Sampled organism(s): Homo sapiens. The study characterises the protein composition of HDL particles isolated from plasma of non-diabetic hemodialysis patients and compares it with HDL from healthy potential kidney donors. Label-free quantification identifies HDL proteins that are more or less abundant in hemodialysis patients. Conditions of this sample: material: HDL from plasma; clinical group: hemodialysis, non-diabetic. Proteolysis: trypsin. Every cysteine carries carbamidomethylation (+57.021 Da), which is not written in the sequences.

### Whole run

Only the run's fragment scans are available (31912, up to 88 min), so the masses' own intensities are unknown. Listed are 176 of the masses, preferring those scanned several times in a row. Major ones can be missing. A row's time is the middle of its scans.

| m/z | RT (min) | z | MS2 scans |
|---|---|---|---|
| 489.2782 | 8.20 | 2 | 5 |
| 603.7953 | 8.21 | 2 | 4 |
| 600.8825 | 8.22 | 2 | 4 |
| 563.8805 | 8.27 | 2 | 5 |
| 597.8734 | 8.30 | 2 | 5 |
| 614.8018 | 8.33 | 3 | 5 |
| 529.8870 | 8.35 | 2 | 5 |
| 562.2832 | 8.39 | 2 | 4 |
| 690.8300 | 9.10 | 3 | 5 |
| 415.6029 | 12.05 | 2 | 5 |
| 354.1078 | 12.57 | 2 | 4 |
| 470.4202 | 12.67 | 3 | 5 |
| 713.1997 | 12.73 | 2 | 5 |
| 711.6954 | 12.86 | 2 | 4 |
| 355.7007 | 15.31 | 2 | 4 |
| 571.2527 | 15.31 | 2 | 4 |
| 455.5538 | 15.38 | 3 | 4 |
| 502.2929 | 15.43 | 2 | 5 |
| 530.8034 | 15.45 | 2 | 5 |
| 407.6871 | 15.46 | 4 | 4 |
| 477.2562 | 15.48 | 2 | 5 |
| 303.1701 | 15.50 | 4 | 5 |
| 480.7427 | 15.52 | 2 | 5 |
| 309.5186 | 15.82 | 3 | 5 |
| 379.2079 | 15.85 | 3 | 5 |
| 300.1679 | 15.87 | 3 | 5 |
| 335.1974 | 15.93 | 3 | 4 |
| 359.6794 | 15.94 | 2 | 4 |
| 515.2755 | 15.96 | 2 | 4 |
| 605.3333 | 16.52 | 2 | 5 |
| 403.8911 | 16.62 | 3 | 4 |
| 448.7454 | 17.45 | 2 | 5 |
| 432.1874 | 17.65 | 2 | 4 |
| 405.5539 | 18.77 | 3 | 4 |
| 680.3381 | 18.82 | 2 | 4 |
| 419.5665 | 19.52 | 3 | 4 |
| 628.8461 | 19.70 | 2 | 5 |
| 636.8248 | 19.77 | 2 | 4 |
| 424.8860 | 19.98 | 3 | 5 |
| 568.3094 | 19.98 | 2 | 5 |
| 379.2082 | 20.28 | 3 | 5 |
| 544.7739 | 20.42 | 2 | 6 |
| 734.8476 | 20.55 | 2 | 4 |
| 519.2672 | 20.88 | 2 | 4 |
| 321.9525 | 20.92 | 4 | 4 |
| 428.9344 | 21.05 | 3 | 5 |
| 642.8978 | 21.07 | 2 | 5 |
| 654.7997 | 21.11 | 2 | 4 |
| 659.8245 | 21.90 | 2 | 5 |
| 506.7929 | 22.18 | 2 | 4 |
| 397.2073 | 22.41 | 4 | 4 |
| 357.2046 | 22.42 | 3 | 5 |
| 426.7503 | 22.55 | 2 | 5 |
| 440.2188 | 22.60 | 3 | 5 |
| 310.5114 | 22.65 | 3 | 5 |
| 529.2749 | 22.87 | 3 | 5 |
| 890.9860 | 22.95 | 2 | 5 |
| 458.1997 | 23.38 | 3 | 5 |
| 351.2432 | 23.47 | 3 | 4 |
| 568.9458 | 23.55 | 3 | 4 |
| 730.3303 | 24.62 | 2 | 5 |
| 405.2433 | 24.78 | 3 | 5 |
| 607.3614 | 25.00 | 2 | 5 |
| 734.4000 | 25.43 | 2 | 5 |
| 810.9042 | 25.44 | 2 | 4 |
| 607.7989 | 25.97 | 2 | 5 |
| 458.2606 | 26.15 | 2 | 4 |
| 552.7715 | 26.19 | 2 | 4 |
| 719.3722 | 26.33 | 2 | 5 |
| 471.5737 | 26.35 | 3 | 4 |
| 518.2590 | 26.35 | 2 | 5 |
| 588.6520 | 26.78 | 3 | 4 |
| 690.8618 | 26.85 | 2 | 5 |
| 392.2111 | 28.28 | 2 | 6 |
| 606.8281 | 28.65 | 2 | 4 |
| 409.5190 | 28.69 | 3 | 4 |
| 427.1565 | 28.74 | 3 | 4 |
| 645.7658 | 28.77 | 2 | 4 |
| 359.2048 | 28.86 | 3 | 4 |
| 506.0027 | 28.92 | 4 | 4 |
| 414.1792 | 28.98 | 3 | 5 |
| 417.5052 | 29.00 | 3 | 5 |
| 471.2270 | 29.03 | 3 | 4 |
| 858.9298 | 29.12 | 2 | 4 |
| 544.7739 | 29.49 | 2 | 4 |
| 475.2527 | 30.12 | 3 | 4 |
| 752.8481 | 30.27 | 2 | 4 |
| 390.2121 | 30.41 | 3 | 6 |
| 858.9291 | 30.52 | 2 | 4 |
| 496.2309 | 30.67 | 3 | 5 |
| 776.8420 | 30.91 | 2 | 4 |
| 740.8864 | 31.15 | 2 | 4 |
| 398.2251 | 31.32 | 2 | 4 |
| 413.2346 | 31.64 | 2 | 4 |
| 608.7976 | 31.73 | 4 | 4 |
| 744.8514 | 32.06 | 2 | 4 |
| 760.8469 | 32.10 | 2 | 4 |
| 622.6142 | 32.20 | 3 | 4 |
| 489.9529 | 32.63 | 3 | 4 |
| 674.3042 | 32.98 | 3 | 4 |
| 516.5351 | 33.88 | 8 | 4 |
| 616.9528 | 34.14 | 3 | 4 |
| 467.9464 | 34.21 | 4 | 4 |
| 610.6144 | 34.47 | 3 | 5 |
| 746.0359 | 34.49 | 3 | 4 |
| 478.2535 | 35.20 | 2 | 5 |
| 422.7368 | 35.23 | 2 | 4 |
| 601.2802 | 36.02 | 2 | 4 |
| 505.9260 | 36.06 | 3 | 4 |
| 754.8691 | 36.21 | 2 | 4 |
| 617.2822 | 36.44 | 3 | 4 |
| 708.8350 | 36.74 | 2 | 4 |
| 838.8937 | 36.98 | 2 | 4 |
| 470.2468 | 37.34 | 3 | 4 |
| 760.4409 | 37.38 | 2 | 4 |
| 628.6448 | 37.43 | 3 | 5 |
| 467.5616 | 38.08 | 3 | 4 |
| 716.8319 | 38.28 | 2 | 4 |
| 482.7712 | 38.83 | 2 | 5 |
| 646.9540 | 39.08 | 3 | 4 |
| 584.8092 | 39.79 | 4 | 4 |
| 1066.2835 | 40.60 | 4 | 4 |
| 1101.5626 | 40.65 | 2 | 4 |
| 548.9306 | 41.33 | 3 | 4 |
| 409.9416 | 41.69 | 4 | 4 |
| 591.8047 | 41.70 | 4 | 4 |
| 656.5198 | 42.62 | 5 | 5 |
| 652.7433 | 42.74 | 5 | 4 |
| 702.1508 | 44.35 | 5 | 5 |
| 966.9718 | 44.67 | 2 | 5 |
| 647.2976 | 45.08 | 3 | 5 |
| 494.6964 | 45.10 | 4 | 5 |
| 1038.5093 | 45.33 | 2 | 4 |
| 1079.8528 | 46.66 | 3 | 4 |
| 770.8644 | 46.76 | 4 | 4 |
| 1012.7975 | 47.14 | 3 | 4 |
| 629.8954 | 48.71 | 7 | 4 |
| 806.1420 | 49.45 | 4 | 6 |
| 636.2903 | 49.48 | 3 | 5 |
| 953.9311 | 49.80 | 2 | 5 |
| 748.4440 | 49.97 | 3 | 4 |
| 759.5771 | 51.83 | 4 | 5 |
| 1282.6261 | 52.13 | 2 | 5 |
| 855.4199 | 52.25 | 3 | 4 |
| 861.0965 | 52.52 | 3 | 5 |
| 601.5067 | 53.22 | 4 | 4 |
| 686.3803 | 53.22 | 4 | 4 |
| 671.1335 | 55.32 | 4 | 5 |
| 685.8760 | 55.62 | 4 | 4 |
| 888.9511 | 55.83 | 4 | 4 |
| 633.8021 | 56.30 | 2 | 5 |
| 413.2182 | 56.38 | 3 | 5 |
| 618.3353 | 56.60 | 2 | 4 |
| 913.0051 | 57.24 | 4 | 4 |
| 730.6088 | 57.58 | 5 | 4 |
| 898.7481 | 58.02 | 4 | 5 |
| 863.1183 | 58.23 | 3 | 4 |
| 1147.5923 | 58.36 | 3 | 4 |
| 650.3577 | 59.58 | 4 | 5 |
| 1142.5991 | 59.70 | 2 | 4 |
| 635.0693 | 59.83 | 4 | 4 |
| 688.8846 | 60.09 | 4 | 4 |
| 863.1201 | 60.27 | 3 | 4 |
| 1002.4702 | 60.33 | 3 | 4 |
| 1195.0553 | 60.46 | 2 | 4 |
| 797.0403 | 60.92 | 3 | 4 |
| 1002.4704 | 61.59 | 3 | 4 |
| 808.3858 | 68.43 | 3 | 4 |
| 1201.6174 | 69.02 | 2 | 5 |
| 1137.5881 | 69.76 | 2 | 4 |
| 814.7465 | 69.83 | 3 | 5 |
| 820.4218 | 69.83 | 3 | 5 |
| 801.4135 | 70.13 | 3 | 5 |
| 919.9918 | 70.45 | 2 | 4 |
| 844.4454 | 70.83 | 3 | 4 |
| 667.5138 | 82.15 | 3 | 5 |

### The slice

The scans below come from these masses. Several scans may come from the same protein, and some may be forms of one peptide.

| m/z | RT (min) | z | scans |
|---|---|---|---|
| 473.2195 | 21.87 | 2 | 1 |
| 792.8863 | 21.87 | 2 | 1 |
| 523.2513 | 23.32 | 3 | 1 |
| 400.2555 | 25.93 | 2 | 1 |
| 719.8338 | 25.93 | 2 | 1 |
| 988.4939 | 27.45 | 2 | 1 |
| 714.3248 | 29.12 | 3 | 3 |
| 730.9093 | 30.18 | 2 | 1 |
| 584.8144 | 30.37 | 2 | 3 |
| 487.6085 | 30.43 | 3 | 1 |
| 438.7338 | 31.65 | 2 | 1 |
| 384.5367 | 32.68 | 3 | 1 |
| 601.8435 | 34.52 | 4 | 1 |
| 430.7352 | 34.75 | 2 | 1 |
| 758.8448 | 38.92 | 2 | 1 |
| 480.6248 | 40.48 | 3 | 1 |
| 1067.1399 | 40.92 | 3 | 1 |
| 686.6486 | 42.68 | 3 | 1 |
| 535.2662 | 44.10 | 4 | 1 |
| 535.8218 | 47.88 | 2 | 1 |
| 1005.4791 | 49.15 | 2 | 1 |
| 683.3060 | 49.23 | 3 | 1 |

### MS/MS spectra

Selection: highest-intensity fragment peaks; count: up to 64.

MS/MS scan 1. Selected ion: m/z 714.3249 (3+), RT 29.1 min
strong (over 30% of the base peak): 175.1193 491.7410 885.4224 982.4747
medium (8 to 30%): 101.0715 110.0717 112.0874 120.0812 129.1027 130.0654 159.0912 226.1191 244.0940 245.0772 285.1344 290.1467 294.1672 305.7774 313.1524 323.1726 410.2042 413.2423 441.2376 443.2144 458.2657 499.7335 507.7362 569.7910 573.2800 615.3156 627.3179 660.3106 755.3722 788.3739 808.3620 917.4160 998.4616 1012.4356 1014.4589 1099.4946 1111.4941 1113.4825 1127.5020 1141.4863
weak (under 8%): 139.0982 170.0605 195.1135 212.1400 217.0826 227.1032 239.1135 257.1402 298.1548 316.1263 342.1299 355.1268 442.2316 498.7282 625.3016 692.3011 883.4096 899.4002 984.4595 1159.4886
Labelled peaks: no assignments
Candidate sequences: unknown

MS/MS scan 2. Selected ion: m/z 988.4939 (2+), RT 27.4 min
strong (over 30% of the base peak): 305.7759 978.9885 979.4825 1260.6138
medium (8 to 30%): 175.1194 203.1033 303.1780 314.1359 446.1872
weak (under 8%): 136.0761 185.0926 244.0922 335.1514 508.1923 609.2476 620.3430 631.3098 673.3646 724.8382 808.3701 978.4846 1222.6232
Labelled peaks: no assignments
Candidate sequences: not identified

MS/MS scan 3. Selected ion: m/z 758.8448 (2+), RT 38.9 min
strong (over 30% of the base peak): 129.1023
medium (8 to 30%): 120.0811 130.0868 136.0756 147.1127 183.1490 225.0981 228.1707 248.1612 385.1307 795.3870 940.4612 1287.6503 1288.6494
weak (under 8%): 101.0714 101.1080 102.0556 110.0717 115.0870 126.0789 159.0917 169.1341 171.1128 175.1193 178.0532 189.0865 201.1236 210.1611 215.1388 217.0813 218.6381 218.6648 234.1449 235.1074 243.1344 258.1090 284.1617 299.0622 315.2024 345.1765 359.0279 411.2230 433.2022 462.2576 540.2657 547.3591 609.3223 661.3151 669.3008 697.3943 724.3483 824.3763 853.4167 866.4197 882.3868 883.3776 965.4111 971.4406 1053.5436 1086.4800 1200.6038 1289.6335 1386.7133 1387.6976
Labelled peaks:
mz,ion
102.0556,imm. E
120.0811,imm. F
136.0756,imm. Y
175.1193,y1
189.0865,b2
284.1617,b3-H2O
433.2022,y3
661.3151,y5
824.3763,y6
971.4406,y7
1086.4800,y8
Candidate sequences:
1. TSLEDFYLDEER | fairly high
Protein: Pigment epithelium-derived factor (SERPINF1, P36955)

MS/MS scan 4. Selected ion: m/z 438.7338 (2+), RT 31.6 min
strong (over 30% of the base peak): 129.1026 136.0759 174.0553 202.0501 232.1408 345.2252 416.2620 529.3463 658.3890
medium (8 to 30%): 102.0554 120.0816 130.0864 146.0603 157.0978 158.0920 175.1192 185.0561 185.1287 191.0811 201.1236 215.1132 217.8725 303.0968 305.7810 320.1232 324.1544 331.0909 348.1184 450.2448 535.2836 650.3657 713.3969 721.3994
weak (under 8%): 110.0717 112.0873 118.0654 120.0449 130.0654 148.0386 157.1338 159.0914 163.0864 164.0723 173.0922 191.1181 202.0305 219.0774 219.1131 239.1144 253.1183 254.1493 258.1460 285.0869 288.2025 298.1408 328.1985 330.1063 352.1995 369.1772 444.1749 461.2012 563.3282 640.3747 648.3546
Labelled peaks:
mz,ion
102.0554,imm. E
112.0873,imm. R-NH3
158.0920,y1-NH3
175.1192,y1
219.0774,b2
328.1985,y3-NH3
345.2252,y3
416.2620,y4
529.3463,y5
640.3747,y6-H2O
658.3890,y6
Candidate sequences:
1. AM(+15.99)ELAVAR | high
Protein: Coiled-coil domain-containing protein 40 (CCDC40, Q4G0X9)

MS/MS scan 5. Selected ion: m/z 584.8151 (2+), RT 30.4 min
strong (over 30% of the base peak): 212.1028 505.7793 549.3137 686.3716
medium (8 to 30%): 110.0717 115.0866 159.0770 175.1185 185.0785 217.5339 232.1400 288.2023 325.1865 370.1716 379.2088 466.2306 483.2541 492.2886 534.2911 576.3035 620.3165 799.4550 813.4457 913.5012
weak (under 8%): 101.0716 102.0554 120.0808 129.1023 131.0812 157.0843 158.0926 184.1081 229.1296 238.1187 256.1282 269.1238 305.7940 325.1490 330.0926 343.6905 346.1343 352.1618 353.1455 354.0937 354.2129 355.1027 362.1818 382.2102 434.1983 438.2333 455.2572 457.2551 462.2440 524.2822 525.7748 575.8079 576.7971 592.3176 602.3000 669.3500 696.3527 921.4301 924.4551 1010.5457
Labelled peaks:
mz,ion
110.0717,imm. H
120.0808,imm. F
131.0812,a2
158.0926,y1-NH3
159.0770,b2
175.1185,y1
184.1081,internal PN-CO
212.1028,internal PN
232.1400,y2
238.1187,b3-H2O
256.1282,b3
269.1238,internal GPN
325.1865,internal PNL
343.6905,y6^2+
352.1618,b4-H2O
353.1455,b4-NH3
362.1818,y3-NH3
370.1716,b4
379.2088,y3
382.2102,internal GPNL
455.2572,a5
457.2551,y8^2+
462.2440,internal PNLH
466.2306,b5-NH3
483.2541,b5
492.2886,y4
505.7793,y9^2+
525.7748,y10-NH3^2+
534.2911,y10^2+
549.3137,y5
575.8079,p-H2O^2+
576.3035,p-NH3^2+
592.3176,a6
602.3000,b6-H2O
620.3165,b6
669.3500,y6-NH3
686.3716,y6
799.4550,y7
913.5012,y8
1010.5457,y9
Candidate sequences:
1. TGPNLHGLFGR | high
Protein: Cytochrome c (CYCS, P62894, Bos taurus), a common contaminant

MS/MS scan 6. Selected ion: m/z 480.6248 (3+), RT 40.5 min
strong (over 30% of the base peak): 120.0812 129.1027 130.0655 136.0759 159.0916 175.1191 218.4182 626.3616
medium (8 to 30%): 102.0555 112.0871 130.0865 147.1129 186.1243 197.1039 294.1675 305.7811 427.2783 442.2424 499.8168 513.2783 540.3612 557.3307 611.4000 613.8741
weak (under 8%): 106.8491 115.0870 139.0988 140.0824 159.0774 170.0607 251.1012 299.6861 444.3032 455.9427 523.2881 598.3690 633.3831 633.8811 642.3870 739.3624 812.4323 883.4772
Labelled peaks:
mz,ion
112.0871,imm. R-NH3
159.0916,imm. W
175.1191,y1
197.1039,b2-NH3
427.2783,y3-NH3
442.2424,b4
444.3032,y3
499.8168,y8^2+
513.2783,b5
540.3612,y4-NH3
557.3307,y9^2+
598.3690,a6
611.4000,y5-NH3
613.8741,y10^2+
626.3616,b6
633.3831,b11^2+
633.8811,b11^2+ isotope
812.4323,b7
883.4772,b8
Candidate sequences:
1. GRLDALWALLRR | high
Protein: Anthrax toxin receptor 2 (ANTXR2, P58335)

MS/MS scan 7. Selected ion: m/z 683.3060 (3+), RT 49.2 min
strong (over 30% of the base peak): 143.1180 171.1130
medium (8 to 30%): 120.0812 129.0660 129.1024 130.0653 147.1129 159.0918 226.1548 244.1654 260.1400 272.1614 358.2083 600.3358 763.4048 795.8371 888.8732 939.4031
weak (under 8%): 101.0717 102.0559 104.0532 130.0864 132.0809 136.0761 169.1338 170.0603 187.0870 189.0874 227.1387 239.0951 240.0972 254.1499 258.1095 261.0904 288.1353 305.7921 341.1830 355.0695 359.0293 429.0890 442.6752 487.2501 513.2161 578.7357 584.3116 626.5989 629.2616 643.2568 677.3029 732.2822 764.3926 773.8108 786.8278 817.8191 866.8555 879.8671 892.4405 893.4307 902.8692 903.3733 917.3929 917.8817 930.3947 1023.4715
Labelled peaks:
mz,ion
102.0559,imm. E
104.0532,imm. M
129.1024,y1-H2O
130.0864,y1-NH3
136.0761,imm. Y
143.1180,a2
147.1129,y1
159.0918,imm. W
171.1130,b2
226.1548,y2-H2O
227.1387,y2-NH3
244.1654,y2
254.1499,b3-H2O
260.1400,internal TW-CO
261.0904,internal ME
272.1614,b3
288.1353,internal TW
341.1830,y3-NH3
358.2083,y3
487.2501,y4
600.3358,y5
626.5989,y15^3+
677.3029,p-H2O^3+
763.4048,y6
786.8278,y13-H2O^2+
795.8371,y13^2+
879.8671,y14-H2O^2+
888.8732,y14^2+
892.4405,y7
930.3947,y15-H2O^2+
939.4031,y15^2+
Candidate sequences:
1. GITWGEETLMEYLENPK with a calcium ion in place of two protons (+37.947 Da); the site is not settled | fairly high
Protein: Cytochrome c (CYCS, P62894, Bos taurus), a common contaminant

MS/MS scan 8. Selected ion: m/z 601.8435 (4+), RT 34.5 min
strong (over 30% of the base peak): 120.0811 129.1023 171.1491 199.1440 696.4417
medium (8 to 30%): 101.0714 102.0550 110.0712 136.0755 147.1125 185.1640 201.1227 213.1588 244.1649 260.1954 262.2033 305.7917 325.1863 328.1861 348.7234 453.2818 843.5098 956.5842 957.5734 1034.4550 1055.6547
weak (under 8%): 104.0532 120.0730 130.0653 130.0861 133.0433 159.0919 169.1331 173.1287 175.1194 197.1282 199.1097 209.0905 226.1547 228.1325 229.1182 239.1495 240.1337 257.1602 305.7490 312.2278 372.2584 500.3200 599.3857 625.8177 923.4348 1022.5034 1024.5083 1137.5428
Labelled peaks:
mz,ion
101.0714,imm. Q
102.0550,imm. E
120.0811,imm. F
129.1023,y1-H2O
130.0861,y1-NH3
147.1125,y1
169.1331,internal PV-CO
171.1491,a2
185.1640,internal LV-CO
197.1282,internal PV
199.1440,b2
201.1227,internal VE-CO
213.1588,internal LV
226.1547,y2-H2O
228.1325,internal VQ
229.1182,internal VE
244.1649,y2
257.1602,internal QK
312.2278,internal LVV
325.1863,internal PVQ
328.1861,b3
348.7234,y6^2+
372.2584,y3
453.2818,internal PVQK
500.3200,y4
599.3857,y5
625.8177,b11^2+
696.4417,y6
843.5098,y7
956.5842,y8
1055.6547,y9
1137.5428,b10
Candidate sequences:
1. VVEPPEKDDQLVVLFPVQKPK | high
Protein: Proline-rich acidic protein 1 (PRAP1, Q96NZ9)

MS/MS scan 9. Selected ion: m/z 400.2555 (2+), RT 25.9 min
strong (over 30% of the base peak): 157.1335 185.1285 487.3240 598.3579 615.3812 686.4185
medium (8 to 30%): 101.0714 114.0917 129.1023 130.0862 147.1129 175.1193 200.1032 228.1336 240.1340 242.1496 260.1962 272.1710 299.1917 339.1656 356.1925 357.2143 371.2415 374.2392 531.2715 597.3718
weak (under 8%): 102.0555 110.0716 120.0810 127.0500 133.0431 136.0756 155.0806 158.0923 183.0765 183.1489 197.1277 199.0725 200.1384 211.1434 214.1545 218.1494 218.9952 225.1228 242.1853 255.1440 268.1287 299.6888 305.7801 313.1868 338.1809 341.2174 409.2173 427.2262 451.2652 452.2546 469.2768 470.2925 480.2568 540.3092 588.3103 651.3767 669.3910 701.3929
Labelled peaks:
mz,ion
101.0714,imm. Q
129.1023,y1-H2O
130.0862,y1-NH3
147.1129,y1
157.1335,a2
185.1285,b2
200.1032,internal AQ
200.1384,internal NI-CO
228.1336,internal NI
242.1853,y2-H2O
260.1962,y2
313.1868,b3
341.2174,internal NII
356.1925,internal QNI
409.2173,b4-H2O
427.2262,b4
469.2768,internal QNII
470.2925,y4-NH3
487.3240,y4
540.3092,b5
598.3579,y5-NH3
615.3812,y5
669.3910,y6-NH3
686.4185,y6
Candidate sequences:
1. IAQNIIK | high
Protein: Nuclear receptor ROR-beta (RORB, Q92753)

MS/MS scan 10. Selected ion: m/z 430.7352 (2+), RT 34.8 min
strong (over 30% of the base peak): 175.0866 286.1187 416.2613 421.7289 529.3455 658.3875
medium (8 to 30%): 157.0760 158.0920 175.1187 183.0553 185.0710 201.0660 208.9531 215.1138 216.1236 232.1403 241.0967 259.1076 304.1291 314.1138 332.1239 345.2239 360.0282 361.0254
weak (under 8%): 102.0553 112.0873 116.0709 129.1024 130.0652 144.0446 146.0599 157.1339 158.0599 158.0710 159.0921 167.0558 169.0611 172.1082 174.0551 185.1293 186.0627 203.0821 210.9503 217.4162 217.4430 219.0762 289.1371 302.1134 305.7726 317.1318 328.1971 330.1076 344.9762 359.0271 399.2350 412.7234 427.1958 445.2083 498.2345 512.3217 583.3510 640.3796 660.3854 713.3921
Compared with scan 4, this peptide measures about 16.00 Da lighter. Shared peaks include scan 4's y1, y3, y4, y5 and y6. Shifted by that mass: that scan's b2 to 203.0821.
Labelled peaks:
mz,ion
102.0553,imm. E
112.0873,imm. R-NH3
157.1339,internal LA-CO
158.0920,y1-NH3
175.1187,y1
185.0710,b2-H2O
185.1293,internal LA
203.0821,b2
304.1291,a3
314.1138,b3-H2O
328.1971,y3-NH3
332.1239,b3
345.2239,y3
399.2350,y4-NH3
416.2613,y4
421.7289,p-H2O^2+
427.1958,b4-H2O
445.2083,b4
498.2345,b5-H2O
512.3217,y5-NH3
529.3455,y5
640.3796,y6-H2O
658.3875,y6
Candidate sequences:
1. AMELAVAR | high
Protein: Coiled-coil domain-containing protein 40 (CCDC40, Q4G0X9)

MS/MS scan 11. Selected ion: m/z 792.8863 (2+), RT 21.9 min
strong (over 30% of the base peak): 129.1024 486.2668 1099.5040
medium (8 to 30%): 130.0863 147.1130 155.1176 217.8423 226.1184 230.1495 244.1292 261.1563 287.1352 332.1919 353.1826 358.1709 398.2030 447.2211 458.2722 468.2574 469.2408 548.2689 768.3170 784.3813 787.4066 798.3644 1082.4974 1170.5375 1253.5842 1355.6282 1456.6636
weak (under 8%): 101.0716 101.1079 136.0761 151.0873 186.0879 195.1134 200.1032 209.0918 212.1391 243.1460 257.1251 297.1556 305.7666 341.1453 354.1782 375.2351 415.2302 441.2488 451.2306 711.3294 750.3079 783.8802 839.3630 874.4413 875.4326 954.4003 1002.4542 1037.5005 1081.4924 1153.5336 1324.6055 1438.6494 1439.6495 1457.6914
Labelled peaks:
mz,ion
101.0716,imm. Q
101.1079,a1
129.1024,y1-H2O
130.0863,y1-NH3
136.0761,imm. Y
147.1130,y1
186.0879,internal GQ
200.1032,internal QA
212.1391,b2-H2O
226.1184,internal APG
230.1495,b2
243.1460,y2-H2O
244.1292,y2-NH3
257.1251,internal GQA
261.1563,y2
287.1352,internal TGQ
297.1556,internal QAP
332.1919,y3
354.1782,internal GQAP
358.1709,internal TGQA
398.2030,b4-NH3
415.2302,b4
447.2211,y4
458.2722,a5
468.2574,b5-H2O
469.2408,b5-NH3
486.2668,b5
548.2689,y5
711.3294,y6
783.8802,p-H2O^2+
784.3813,p-NH3^2+
787.4066,b8
798.3644,y7
874.4413,b9
1002.4542,y9
1037.5005,b10
1081.4924,y10-H2O
1099.5040,y10
1153.5336,y11-NH3
1170.5375,y11
1253.5842,b12
1324.6055,b13
1355.6282,y13
1438.6494,b14
1439.6495,y14-NH3
1456.6636,y14
Candidate sequences:
1. KTGQAPGFSYTDANK | high
Protein: Cytochrome c (CYCS, P62894, Bos taurus), a common contaminant

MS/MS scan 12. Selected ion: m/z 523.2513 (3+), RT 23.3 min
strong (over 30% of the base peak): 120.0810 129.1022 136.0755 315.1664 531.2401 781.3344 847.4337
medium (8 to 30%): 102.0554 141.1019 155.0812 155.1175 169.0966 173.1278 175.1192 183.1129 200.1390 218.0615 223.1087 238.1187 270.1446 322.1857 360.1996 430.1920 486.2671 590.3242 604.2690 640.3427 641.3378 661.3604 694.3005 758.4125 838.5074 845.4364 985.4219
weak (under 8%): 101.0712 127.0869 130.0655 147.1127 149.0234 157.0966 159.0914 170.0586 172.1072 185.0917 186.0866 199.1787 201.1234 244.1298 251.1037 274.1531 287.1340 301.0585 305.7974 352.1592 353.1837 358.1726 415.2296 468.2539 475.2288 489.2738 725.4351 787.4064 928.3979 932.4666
Compared with scan 11, the neutral mass is about 17.03 Da lighter. Shared peaks include that scan's b4, b5, b8 and y1. Moved by the same mass: scan 11's y2 to 244.1298, y3 to 315.1664, y4 to 430.1920, y5 to 531.2401, y6 to 694.3005.
Labelled peaks:
mz,ion
101.0712,imm. Q
120.0810,imm. F
127.0869,internal PG-CO
129.1022,y1-H2O
136.0755,imm. Y
141.1019,internal AP-CO
147.1127,y1
155.0812,internal PG
169.0966,internal AP
186.0866,internal GQ
223.1087,internal SY-CO
244.1298,y2
251.1037,internal SY
270.1446,b3-NH3
287.1340,internal TGQ
315.1664,y3
358.1726,internal TGQA
415.2296,b4
430.1920,y4
468.2539,b5-H2O
486.2671,b5
531.2401,y5
640.3427,b7
694.3005,y6
781.3344,y7
787.4064,b8
928.3979,y8
985.4219,y9
Candidate sequences:
1. KTGQAPGFSYTDAN(-17.03)K | medium
Protein: Cytochrome c (CYCS, P62894, Bos taurus), a common contaminant, if the peptide is right

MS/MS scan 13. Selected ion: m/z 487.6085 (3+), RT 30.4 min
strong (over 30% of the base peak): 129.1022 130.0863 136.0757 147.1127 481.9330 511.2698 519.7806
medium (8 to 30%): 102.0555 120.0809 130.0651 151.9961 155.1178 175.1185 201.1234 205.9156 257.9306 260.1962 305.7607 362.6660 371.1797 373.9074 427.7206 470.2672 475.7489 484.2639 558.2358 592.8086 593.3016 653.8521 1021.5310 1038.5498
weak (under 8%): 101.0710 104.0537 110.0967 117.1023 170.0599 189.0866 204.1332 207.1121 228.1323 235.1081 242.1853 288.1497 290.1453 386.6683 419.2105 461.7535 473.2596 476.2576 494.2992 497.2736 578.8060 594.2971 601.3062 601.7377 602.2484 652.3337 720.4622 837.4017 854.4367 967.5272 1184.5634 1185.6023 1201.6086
Labelled peaks:
mz,ion
102.0555,imm. E
129.1022,y1-H2O
130.0863,y1-NH3
136.0757,imm. Y
147.1127,y1
155.1178,b1
207.1121,internal AY-CO
235.1081,internal AY
242.1853,y2-H2O
260.1962,y2
362.6660,b6-NH3^2+
371.1797,b6^2+
419.2105,b7-NH3^2+
427.7206,b7^2+
475.7489,b8-NH3^2+
481.9330,p-NH3^3+
484.2639,b8^2+
494.2992,y4
511.2698,b9-NH3^2+
519.7806,b9^2+
592.8086,b10-NH3^2+
601.3062,b10^2+
653.8521,y11^2+
720.4622,y6
837.4017,b7-NH3
854.4367,b7
967.5272,b8
1021.5310,b9-NH3
1038.5498,b9
1201.6086,b10
Candidate sequences:
1. (+26.02)-KGEREDLIAYLK | fairly high
Protein: Cytochrome c (CYCS, P62894, Bos taurus), a common contaminant

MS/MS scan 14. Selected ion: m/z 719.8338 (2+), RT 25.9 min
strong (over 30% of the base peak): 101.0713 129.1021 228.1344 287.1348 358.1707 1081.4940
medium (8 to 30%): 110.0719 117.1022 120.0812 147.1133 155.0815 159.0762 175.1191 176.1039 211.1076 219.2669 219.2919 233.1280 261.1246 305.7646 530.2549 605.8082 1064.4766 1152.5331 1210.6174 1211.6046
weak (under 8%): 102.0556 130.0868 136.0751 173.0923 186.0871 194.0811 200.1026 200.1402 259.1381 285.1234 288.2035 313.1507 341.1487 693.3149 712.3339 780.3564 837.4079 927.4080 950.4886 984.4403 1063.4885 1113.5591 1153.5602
Labelled peaks:
mz,ion
101.0713,imm. Q
120.0812,imm. F
129.1021,y1-H2O
130.0868,y1-NH3
136.0751,imm. Y
147.1133,y1
155.0815,internal PG
159.0762,b2
186.0871,internal GQ
200.1026,internal QA
259.1381,a3
287.1348,b3
341.1487,b4-NH3
358.1707,b4
530.2549,y5
693.3149,y6
780.3564,y7
927.4080,y8
984.4403,y9
1063.4885,y10-H2O
1064.4766,y10-NH3
1081.4940,y10
1152.5331,y11
Candidate sequences:
1. TGQAPGFSYTD(-18.01)ANK | low
2. TGQAPGFSYT(-18.01)DANK | low
Protein: Cytochrome c (CYCS, P62894, Bos taurus), a common contaminant

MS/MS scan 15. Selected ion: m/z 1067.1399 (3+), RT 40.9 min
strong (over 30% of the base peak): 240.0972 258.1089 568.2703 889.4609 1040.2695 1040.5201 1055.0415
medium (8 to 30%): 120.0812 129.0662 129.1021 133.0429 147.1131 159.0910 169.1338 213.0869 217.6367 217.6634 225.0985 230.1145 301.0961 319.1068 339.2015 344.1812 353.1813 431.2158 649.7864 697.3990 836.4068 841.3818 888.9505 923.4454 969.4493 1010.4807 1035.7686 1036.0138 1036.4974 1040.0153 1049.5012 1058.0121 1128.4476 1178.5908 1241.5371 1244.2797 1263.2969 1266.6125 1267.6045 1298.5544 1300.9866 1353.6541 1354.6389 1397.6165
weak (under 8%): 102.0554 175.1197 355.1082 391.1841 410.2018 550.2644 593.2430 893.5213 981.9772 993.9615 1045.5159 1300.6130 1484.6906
Labelled peaks:
mz,ion
133.0429,imm. C(cam)
159.0910,imm. W
301.0961,internal CGT-H2O
319.1068,internal CGT
339.2015,internal PLQ
344.1812,y3
431.2158,y4
550.2644,y5-H2O
568.2703,y5
649.7864,b12^2+
841.3818,y7
969.4493,y8
1036.4974,y19^2+
1128.4476,b10
1241.5371,b11
1266.6125,y11
1298.5544,b12
1353.6541,y12
1397.6165,b13
1484.6906,y13
Candidate sequences:
1. GWDAHTTCQALGVCGTMSSPLQCIHSPDL | fairly high
Protein: Pulmonary surfactant-associated protein B (SFTPB, P07988)

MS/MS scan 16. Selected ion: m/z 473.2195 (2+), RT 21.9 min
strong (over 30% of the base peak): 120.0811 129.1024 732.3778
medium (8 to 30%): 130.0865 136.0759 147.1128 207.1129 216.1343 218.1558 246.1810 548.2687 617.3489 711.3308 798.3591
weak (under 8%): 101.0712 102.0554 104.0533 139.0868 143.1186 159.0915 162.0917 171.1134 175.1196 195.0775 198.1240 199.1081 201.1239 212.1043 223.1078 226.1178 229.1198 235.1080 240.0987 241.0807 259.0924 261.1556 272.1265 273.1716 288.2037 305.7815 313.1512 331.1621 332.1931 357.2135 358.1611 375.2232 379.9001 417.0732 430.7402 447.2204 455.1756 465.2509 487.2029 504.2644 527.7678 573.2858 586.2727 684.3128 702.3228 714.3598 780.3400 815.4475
Relative to scan 11, the neutral mass is about 639.33 Da lighter. Shared peaks include that scan's y1, y2, y3, y4, y5, y6 and y7. Shifted by that mass: scan 11's b9 to 235.1080 (b2 here).
Labelled peaks:
mz,ion
120.0811,imm. F
129.1024,y1-H2O
130.0865,y1-NH3
136.0759,imm. Y
147.1128,y1
207.1129,a2
235.1080,b2
261.1556,y2
332.1931,y3
447.2204,y4
548.2687,y5
711.3308,y6
798.3591,y7
Candidate sequences:
1. FSYTDANK | high
Protein: Cytochrome c (CYCS, P62894, Bos taurus), a common contaminant

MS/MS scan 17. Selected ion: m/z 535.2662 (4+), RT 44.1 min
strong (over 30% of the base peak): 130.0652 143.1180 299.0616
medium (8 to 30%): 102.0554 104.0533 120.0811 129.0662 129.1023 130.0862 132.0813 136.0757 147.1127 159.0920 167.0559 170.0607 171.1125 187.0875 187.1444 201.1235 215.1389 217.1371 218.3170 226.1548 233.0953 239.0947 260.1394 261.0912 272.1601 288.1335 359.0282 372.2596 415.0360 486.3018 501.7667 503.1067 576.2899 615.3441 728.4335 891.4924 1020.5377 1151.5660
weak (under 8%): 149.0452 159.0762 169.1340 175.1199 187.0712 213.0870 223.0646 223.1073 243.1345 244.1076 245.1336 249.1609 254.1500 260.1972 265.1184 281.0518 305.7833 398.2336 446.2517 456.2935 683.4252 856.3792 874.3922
Relative to scan 7, the neutral mass is about 90.14 Da heavier. Recurring here: that scan's b2, b3 and y1.
Labelled peaks:
mz,ion
102.0554,imm. E
104.0533,imm. M
129.1023,y1-H2O
130.0862,y1-NH3
136.0757,imm. Y
143.1180,a2
147.1127,y1
159.0762,internal GE-CO
159.0920,imm. W
171.1125,b2
187.0712,internal GE
187.1444,internal IT-CO
215.1389,internal IT
217.1371,internal LM-CO
226.1548,internal PK
233.0953,internal ME-CO
243.1345,internal LE
244.1076,internal WG
245.1336,internal LM
254.1500,b3-H2O
260.1394,internal TW-CO
261.0912,internal ME
272.1601,b3
288.1335,internal TW
372.2596,y3
446.2517,y7^2+
486.3018,y4
501.7667,y8-H2O^2+
576.2899,y9^2+
615.3441,y5
728.4335,y6
856.3792,b8-H2O
874.3922,b8
891.4924,y7
1020.5377,y8
1151.5660,y9
Candidate sequences:
1. GITWGEETLMEYLENPKK | high
Protein: Cytochrome c (CYCS, P62894, Bos taurus), a common contaminant

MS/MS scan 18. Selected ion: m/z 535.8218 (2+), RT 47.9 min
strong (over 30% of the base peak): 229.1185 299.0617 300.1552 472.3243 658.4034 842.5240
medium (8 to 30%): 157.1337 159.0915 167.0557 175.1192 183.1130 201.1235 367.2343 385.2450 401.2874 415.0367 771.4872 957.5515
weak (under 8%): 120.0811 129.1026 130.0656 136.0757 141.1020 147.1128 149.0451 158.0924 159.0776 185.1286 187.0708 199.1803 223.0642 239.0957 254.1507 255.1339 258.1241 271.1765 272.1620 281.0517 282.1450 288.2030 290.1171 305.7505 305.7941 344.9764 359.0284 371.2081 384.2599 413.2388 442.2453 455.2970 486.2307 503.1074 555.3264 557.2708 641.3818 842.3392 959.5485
Labelled peaks:
mz,ion
157.1337,internal AL-CO
158.0924,y1-NH3
159.0776,internal DA-CO
159.0915,imm. W
175.1192,y1
185.1286,internal AL
187.0708,internal DA
201.1235,a2
229.1185,b2
258.1241,internal WA
271.1765,y2-NH3
272.1620,a3
282.1450,b3-H2O
288.2030,y2
300.1552,b3
371.2081,internal ALW
384.2599,y3-NH3
385.2450,a4
401.2874,y3
413.2388,b4
442.2453,internal ALWA
455.2970,y4-NH3
472.3243,y4
641.3818,y5-NH3
658.4034,y5
771.4872,y6
842.5240,y7
957.5515,y8
Candidate sequences:
1. LDALWALLR | high
Protein: Anthrax toxin receptor 2 (ANTXR2, P58335)

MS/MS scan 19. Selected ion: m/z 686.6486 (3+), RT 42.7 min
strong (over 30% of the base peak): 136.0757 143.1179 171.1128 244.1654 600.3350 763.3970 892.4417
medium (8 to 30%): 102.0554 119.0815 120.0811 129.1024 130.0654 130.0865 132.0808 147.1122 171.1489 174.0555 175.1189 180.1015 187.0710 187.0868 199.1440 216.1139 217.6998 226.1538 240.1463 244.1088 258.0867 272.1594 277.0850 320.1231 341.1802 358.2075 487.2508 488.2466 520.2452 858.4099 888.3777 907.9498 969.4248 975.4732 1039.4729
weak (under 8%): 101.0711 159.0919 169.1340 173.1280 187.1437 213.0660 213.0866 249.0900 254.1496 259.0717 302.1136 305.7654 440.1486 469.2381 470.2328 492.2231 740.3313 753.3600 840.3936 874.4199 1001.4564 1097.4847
Relative to scan 7, this peptide measures about 10.03 Da heavier. Recurring here: scan 7's b3, y1, y2, y3, y4, y5, y6 and y7.
Labelled peaks:
mz,ion
102.0554,imm. E
129.1024,y1-H2O
130.0865,y1-NH3
136.0757,imm. Y
143.1179,a2
147.1122,y1
159.0919,imm. W
171.1128,b2
187.0710,internal GE
226.1538,y2-H2O
244.1654,y2
249.0900,internal M(+15.99)E-CO
254.1496,b3-H2O
272.1594,b3
277.0850,internal M(+15.99)E
302.1136,internal TW(+31.99)-H2O
320.1231,internal TW(+31.99)
341.1802,y3-NH3
358.2075,y3
440.1486,internal M(+15.99)EY
469.2381,y4-H2O
487.2508,y4
520.2452,y8^2+
600.3350,y5
763.3970,y6
888.3777,b8-H2O
892.4417,y7
975.4732,y8-CH4SO
1001.4564,b9-H2O
1039.4729,y8
Candidate sequences:
1. GITW(+31.99)GEETLM(+15.99)EYLENPK | medium
Protein: Cytochrome c (CYCS, P62894, Bos taurus), a common contaminant, if the peptide is right

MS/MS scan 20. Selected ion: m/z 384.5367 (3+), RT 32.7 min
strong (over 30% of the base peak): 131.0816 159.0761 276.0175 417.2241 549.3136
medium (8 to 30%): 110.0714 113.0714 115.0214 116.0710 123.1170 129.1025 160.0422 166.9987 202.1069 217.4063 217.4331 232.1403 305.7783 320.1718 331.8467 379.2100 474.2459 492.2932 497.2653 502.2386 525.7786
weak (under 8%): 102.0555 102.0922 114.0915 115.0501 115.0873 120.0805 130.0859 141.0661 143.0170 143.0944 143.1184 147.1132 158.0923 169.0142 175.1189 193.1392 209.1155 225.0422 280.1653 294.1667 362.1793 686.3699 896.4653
Against scan 5, the neutral mass is about 17.03 Da lighter. Recurring here: scan 5's b2, y1, y2, y3, y4, y5 and y6. Moved by the same mass, divided by the ion's charge: that scan's y8 to 896.4653, y9^2+ to 497.2653, y10^2+ to 525.7786.
Labelled peaks:
mz,ion
110.0714,imm. H
120.0805,imm. F
131.0816,a2
141.0661,b2-H2O
158.0923,y1-NH3
159.0761,b2
175.1189,y1
232.1403,y2
331.8467,y9^3+
362.1793,y3-NH3
379.2100,y3
492.2932,y4
497.2653,y9^2+
502.2386,internal PN(-17.03)LHG
525.7786,y10^2+
549.3136,y5
686.3699,y6
896.4653,y8
Candidate sequences:
1. TGPN(-17.03)LHGLFGR | medium
Protein: Cytochrome c (CYCS, P62894, Bos taurus), a common contaminant, if the peptide is right

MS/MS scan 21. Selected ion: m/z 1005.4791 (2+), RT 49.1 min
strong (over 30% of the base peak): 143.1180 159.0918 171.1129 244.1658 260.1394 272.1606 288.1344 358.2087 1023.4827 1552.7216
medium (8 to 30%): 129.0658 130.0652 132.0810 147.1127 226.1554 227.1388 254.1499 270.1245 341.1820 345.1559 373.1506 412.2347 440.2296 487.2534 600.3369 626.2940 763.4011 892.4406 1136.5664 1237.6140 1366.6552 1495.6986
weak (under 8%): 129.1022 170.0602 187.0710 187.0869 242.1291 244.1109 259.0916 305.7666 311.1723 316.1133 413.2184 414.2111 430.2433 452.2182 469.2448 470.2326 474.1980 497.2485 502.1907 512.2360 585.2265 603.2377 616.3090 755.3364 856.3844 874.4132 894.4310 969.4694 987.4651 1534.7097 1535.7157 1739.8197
Compared with scan 7, the neutral mass is about 37.95 Da lighter. The peaks in common include that scan's b3, y1, y2, y3, y4, y5, y6 and y7.
Labelled peaks:
mz,ion
129.1022,y1-H2O
143.1180,a2
147.1127,y1
159.0918,imm. W
171.1129,b2
187.0710,internal GE
226.1554,y2-H2O
227.1388,y2-NH3
244.1658,y2
254.1499,b3-H2O
259.0916,internal EE
260.1394,internal TW-CO
270.1245,internal TW-H2O
272.1606,b3
288.1344,internal TW
316.1133,internal GEE
341.1820,y3-NH3
345.1559,internal TWG
358.2087,y3
373.1506,internal WGE
440.2296,b4-H2O
469.2448,y4-H2O
474.1980,internal TWGE
487.2534,y4
497.2485,b5-H2O
502.1907,internal WGEE
600.3369,y5
626.2940,b6-H2O
755.3364,b7-H2O
763.4011,y6
856.3844,b8-H2O
892.4406,y7
969.4694,b9-H2O
1023.4827,y8
1136.5664,y9
1237.6140,y10
1366.6552,y11
1495.6986,y12
1534.7097,y13-H2O
1535.7157,y13-H2O isotope
1552.7216,y13
Candidate sequences:
1. GITWGEETLMEYLENPK | high
Protein: Cytochrome c (CYCS, P62894, Bos taurus), a common contaminant

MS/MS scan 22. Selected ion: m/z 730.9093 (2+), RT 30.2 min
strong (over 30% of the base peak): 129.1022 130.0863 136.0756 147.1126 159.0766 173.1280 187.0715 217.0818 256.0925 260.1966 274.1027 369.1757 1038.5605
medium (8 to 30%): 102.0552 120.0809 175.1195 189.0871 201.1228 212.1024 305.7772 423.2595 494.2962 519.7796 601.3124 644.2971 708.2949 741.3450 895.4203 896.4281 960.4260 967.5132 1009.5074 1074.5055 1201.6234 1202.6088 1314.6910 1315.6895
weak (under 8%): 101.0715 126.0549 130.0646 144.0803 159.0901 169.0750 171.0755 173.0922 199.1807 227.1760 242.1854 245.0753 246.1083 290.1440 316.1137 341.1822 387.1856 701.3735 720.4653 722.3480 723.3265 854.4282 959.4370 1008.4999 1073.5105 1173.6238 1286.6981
The same neutral mass and time as scan 13, whose b8, b9, b9^2+, b10, b10^2+, y2, y4 and y6 are here too. So it is probably the same peptide, although on its own this scan gives no match.
Labelled peaks: no assignments
Candidate sequences: unknown

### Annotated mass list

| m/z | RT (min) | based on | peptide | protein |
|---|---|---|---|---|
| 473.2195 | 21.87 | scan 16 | FSYTDANK | CYCS of Bos taurus, a contaminant |
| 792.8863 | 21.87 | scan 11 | KTGQAPGFSYTDANK | CYCS of Bos taurus, a contaminant |
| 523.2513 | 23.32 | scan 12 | KTGQAPGFSYTDAN(-17.03)K (uncertain) | CYCS of Bos taurus, a contaminant, if the peptide is right |
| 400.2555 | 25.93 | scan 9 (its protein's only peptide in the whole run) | IAQNIIK | RORB (rests on one peptide) |
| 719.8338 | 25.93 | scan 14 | TGQAPGFSYTD(-18.01)ANK (site uncertain) | CYCS of Bos taurus, a contaminant |
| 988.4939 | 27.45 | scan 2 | unknown | - |
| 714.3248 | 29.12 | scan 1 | unknown | - |
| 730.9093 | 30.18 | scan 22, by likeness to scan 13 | (+26.02)-KGEREDLIAYLK | CYCS of Bos taurus, a contaminant |
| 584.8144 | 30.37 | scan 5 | TGPNLHGLFGR | CYCS of Bos taurus, a contaminant |
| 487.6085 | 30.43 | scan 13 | (+26.02)-KGEREDLIAYLK | CYCS of Bos taurus, a contaminant |
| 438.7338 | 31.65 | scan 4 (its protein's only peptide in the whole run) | AM(+15.99)ELAVAR | CCDC40 (rests on one peptide) |
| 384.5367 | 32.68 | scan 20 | TGPN(-17.03)LHGLFGR (uncertain) | CYCS of Bos taurus, a contaminant, if the peptide is right |
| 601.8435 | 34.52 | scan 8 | VVEPPEKDDQLVVLFPVQKPK | PRAP1 |
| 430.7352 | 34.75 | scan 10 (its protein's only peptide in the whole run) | AMELAVAR | CCDC40 (rests on one peptide) |
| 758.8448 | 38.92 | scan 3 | TSLEDFYLDEER | SERPINF1 |
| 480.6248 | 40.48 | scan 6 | GRLDALWALLRR | ANTXR2 |
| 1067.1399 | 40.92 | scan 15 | GWDAHTTCQALGVCGTMSSPLQCIHSPDL | SFTPB |
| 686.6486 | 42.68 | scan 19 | GITW(+31.99)GEETLM(+15.99)EYLENPK (uncertain) | CYCS of Bos taurus, a contaminant, if the peptide is right |
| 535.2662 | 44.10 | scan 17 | GITWGEETLMEYLENPKK | CYCS of Bos taurus, a contaminant |
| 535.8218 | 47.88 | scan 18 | LDALWALLR | ANTXR2 |
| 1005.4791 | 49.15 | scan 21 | GITWGEETLMEYLENPK | CYCS of Bos taurus, a contaminant |
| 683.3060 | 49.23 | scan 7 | GITWGEETLMEYLENPK with a calcium ion in place of two protons (+37.947 Da) (unlocalised) | CYCS of Bos taurus, a contaminant |

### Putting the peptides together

- Scans 5, 7, 11, 13, 14, 16, 17 and 21: 7 peptides of Cytochrome c (CYCS, P62894, Bos taurus), a common contaminant. These scans cover residues 29-54, 57-74 and 89-100 of its 105 residues. Scans 12, 19 and 20 may belong here too.
- Scans 6 and 18: 2 peptides of Anthrax toxin receptor 2 (ANTXR2, P58335). These scans cover residues 450-461 of its 489 residues.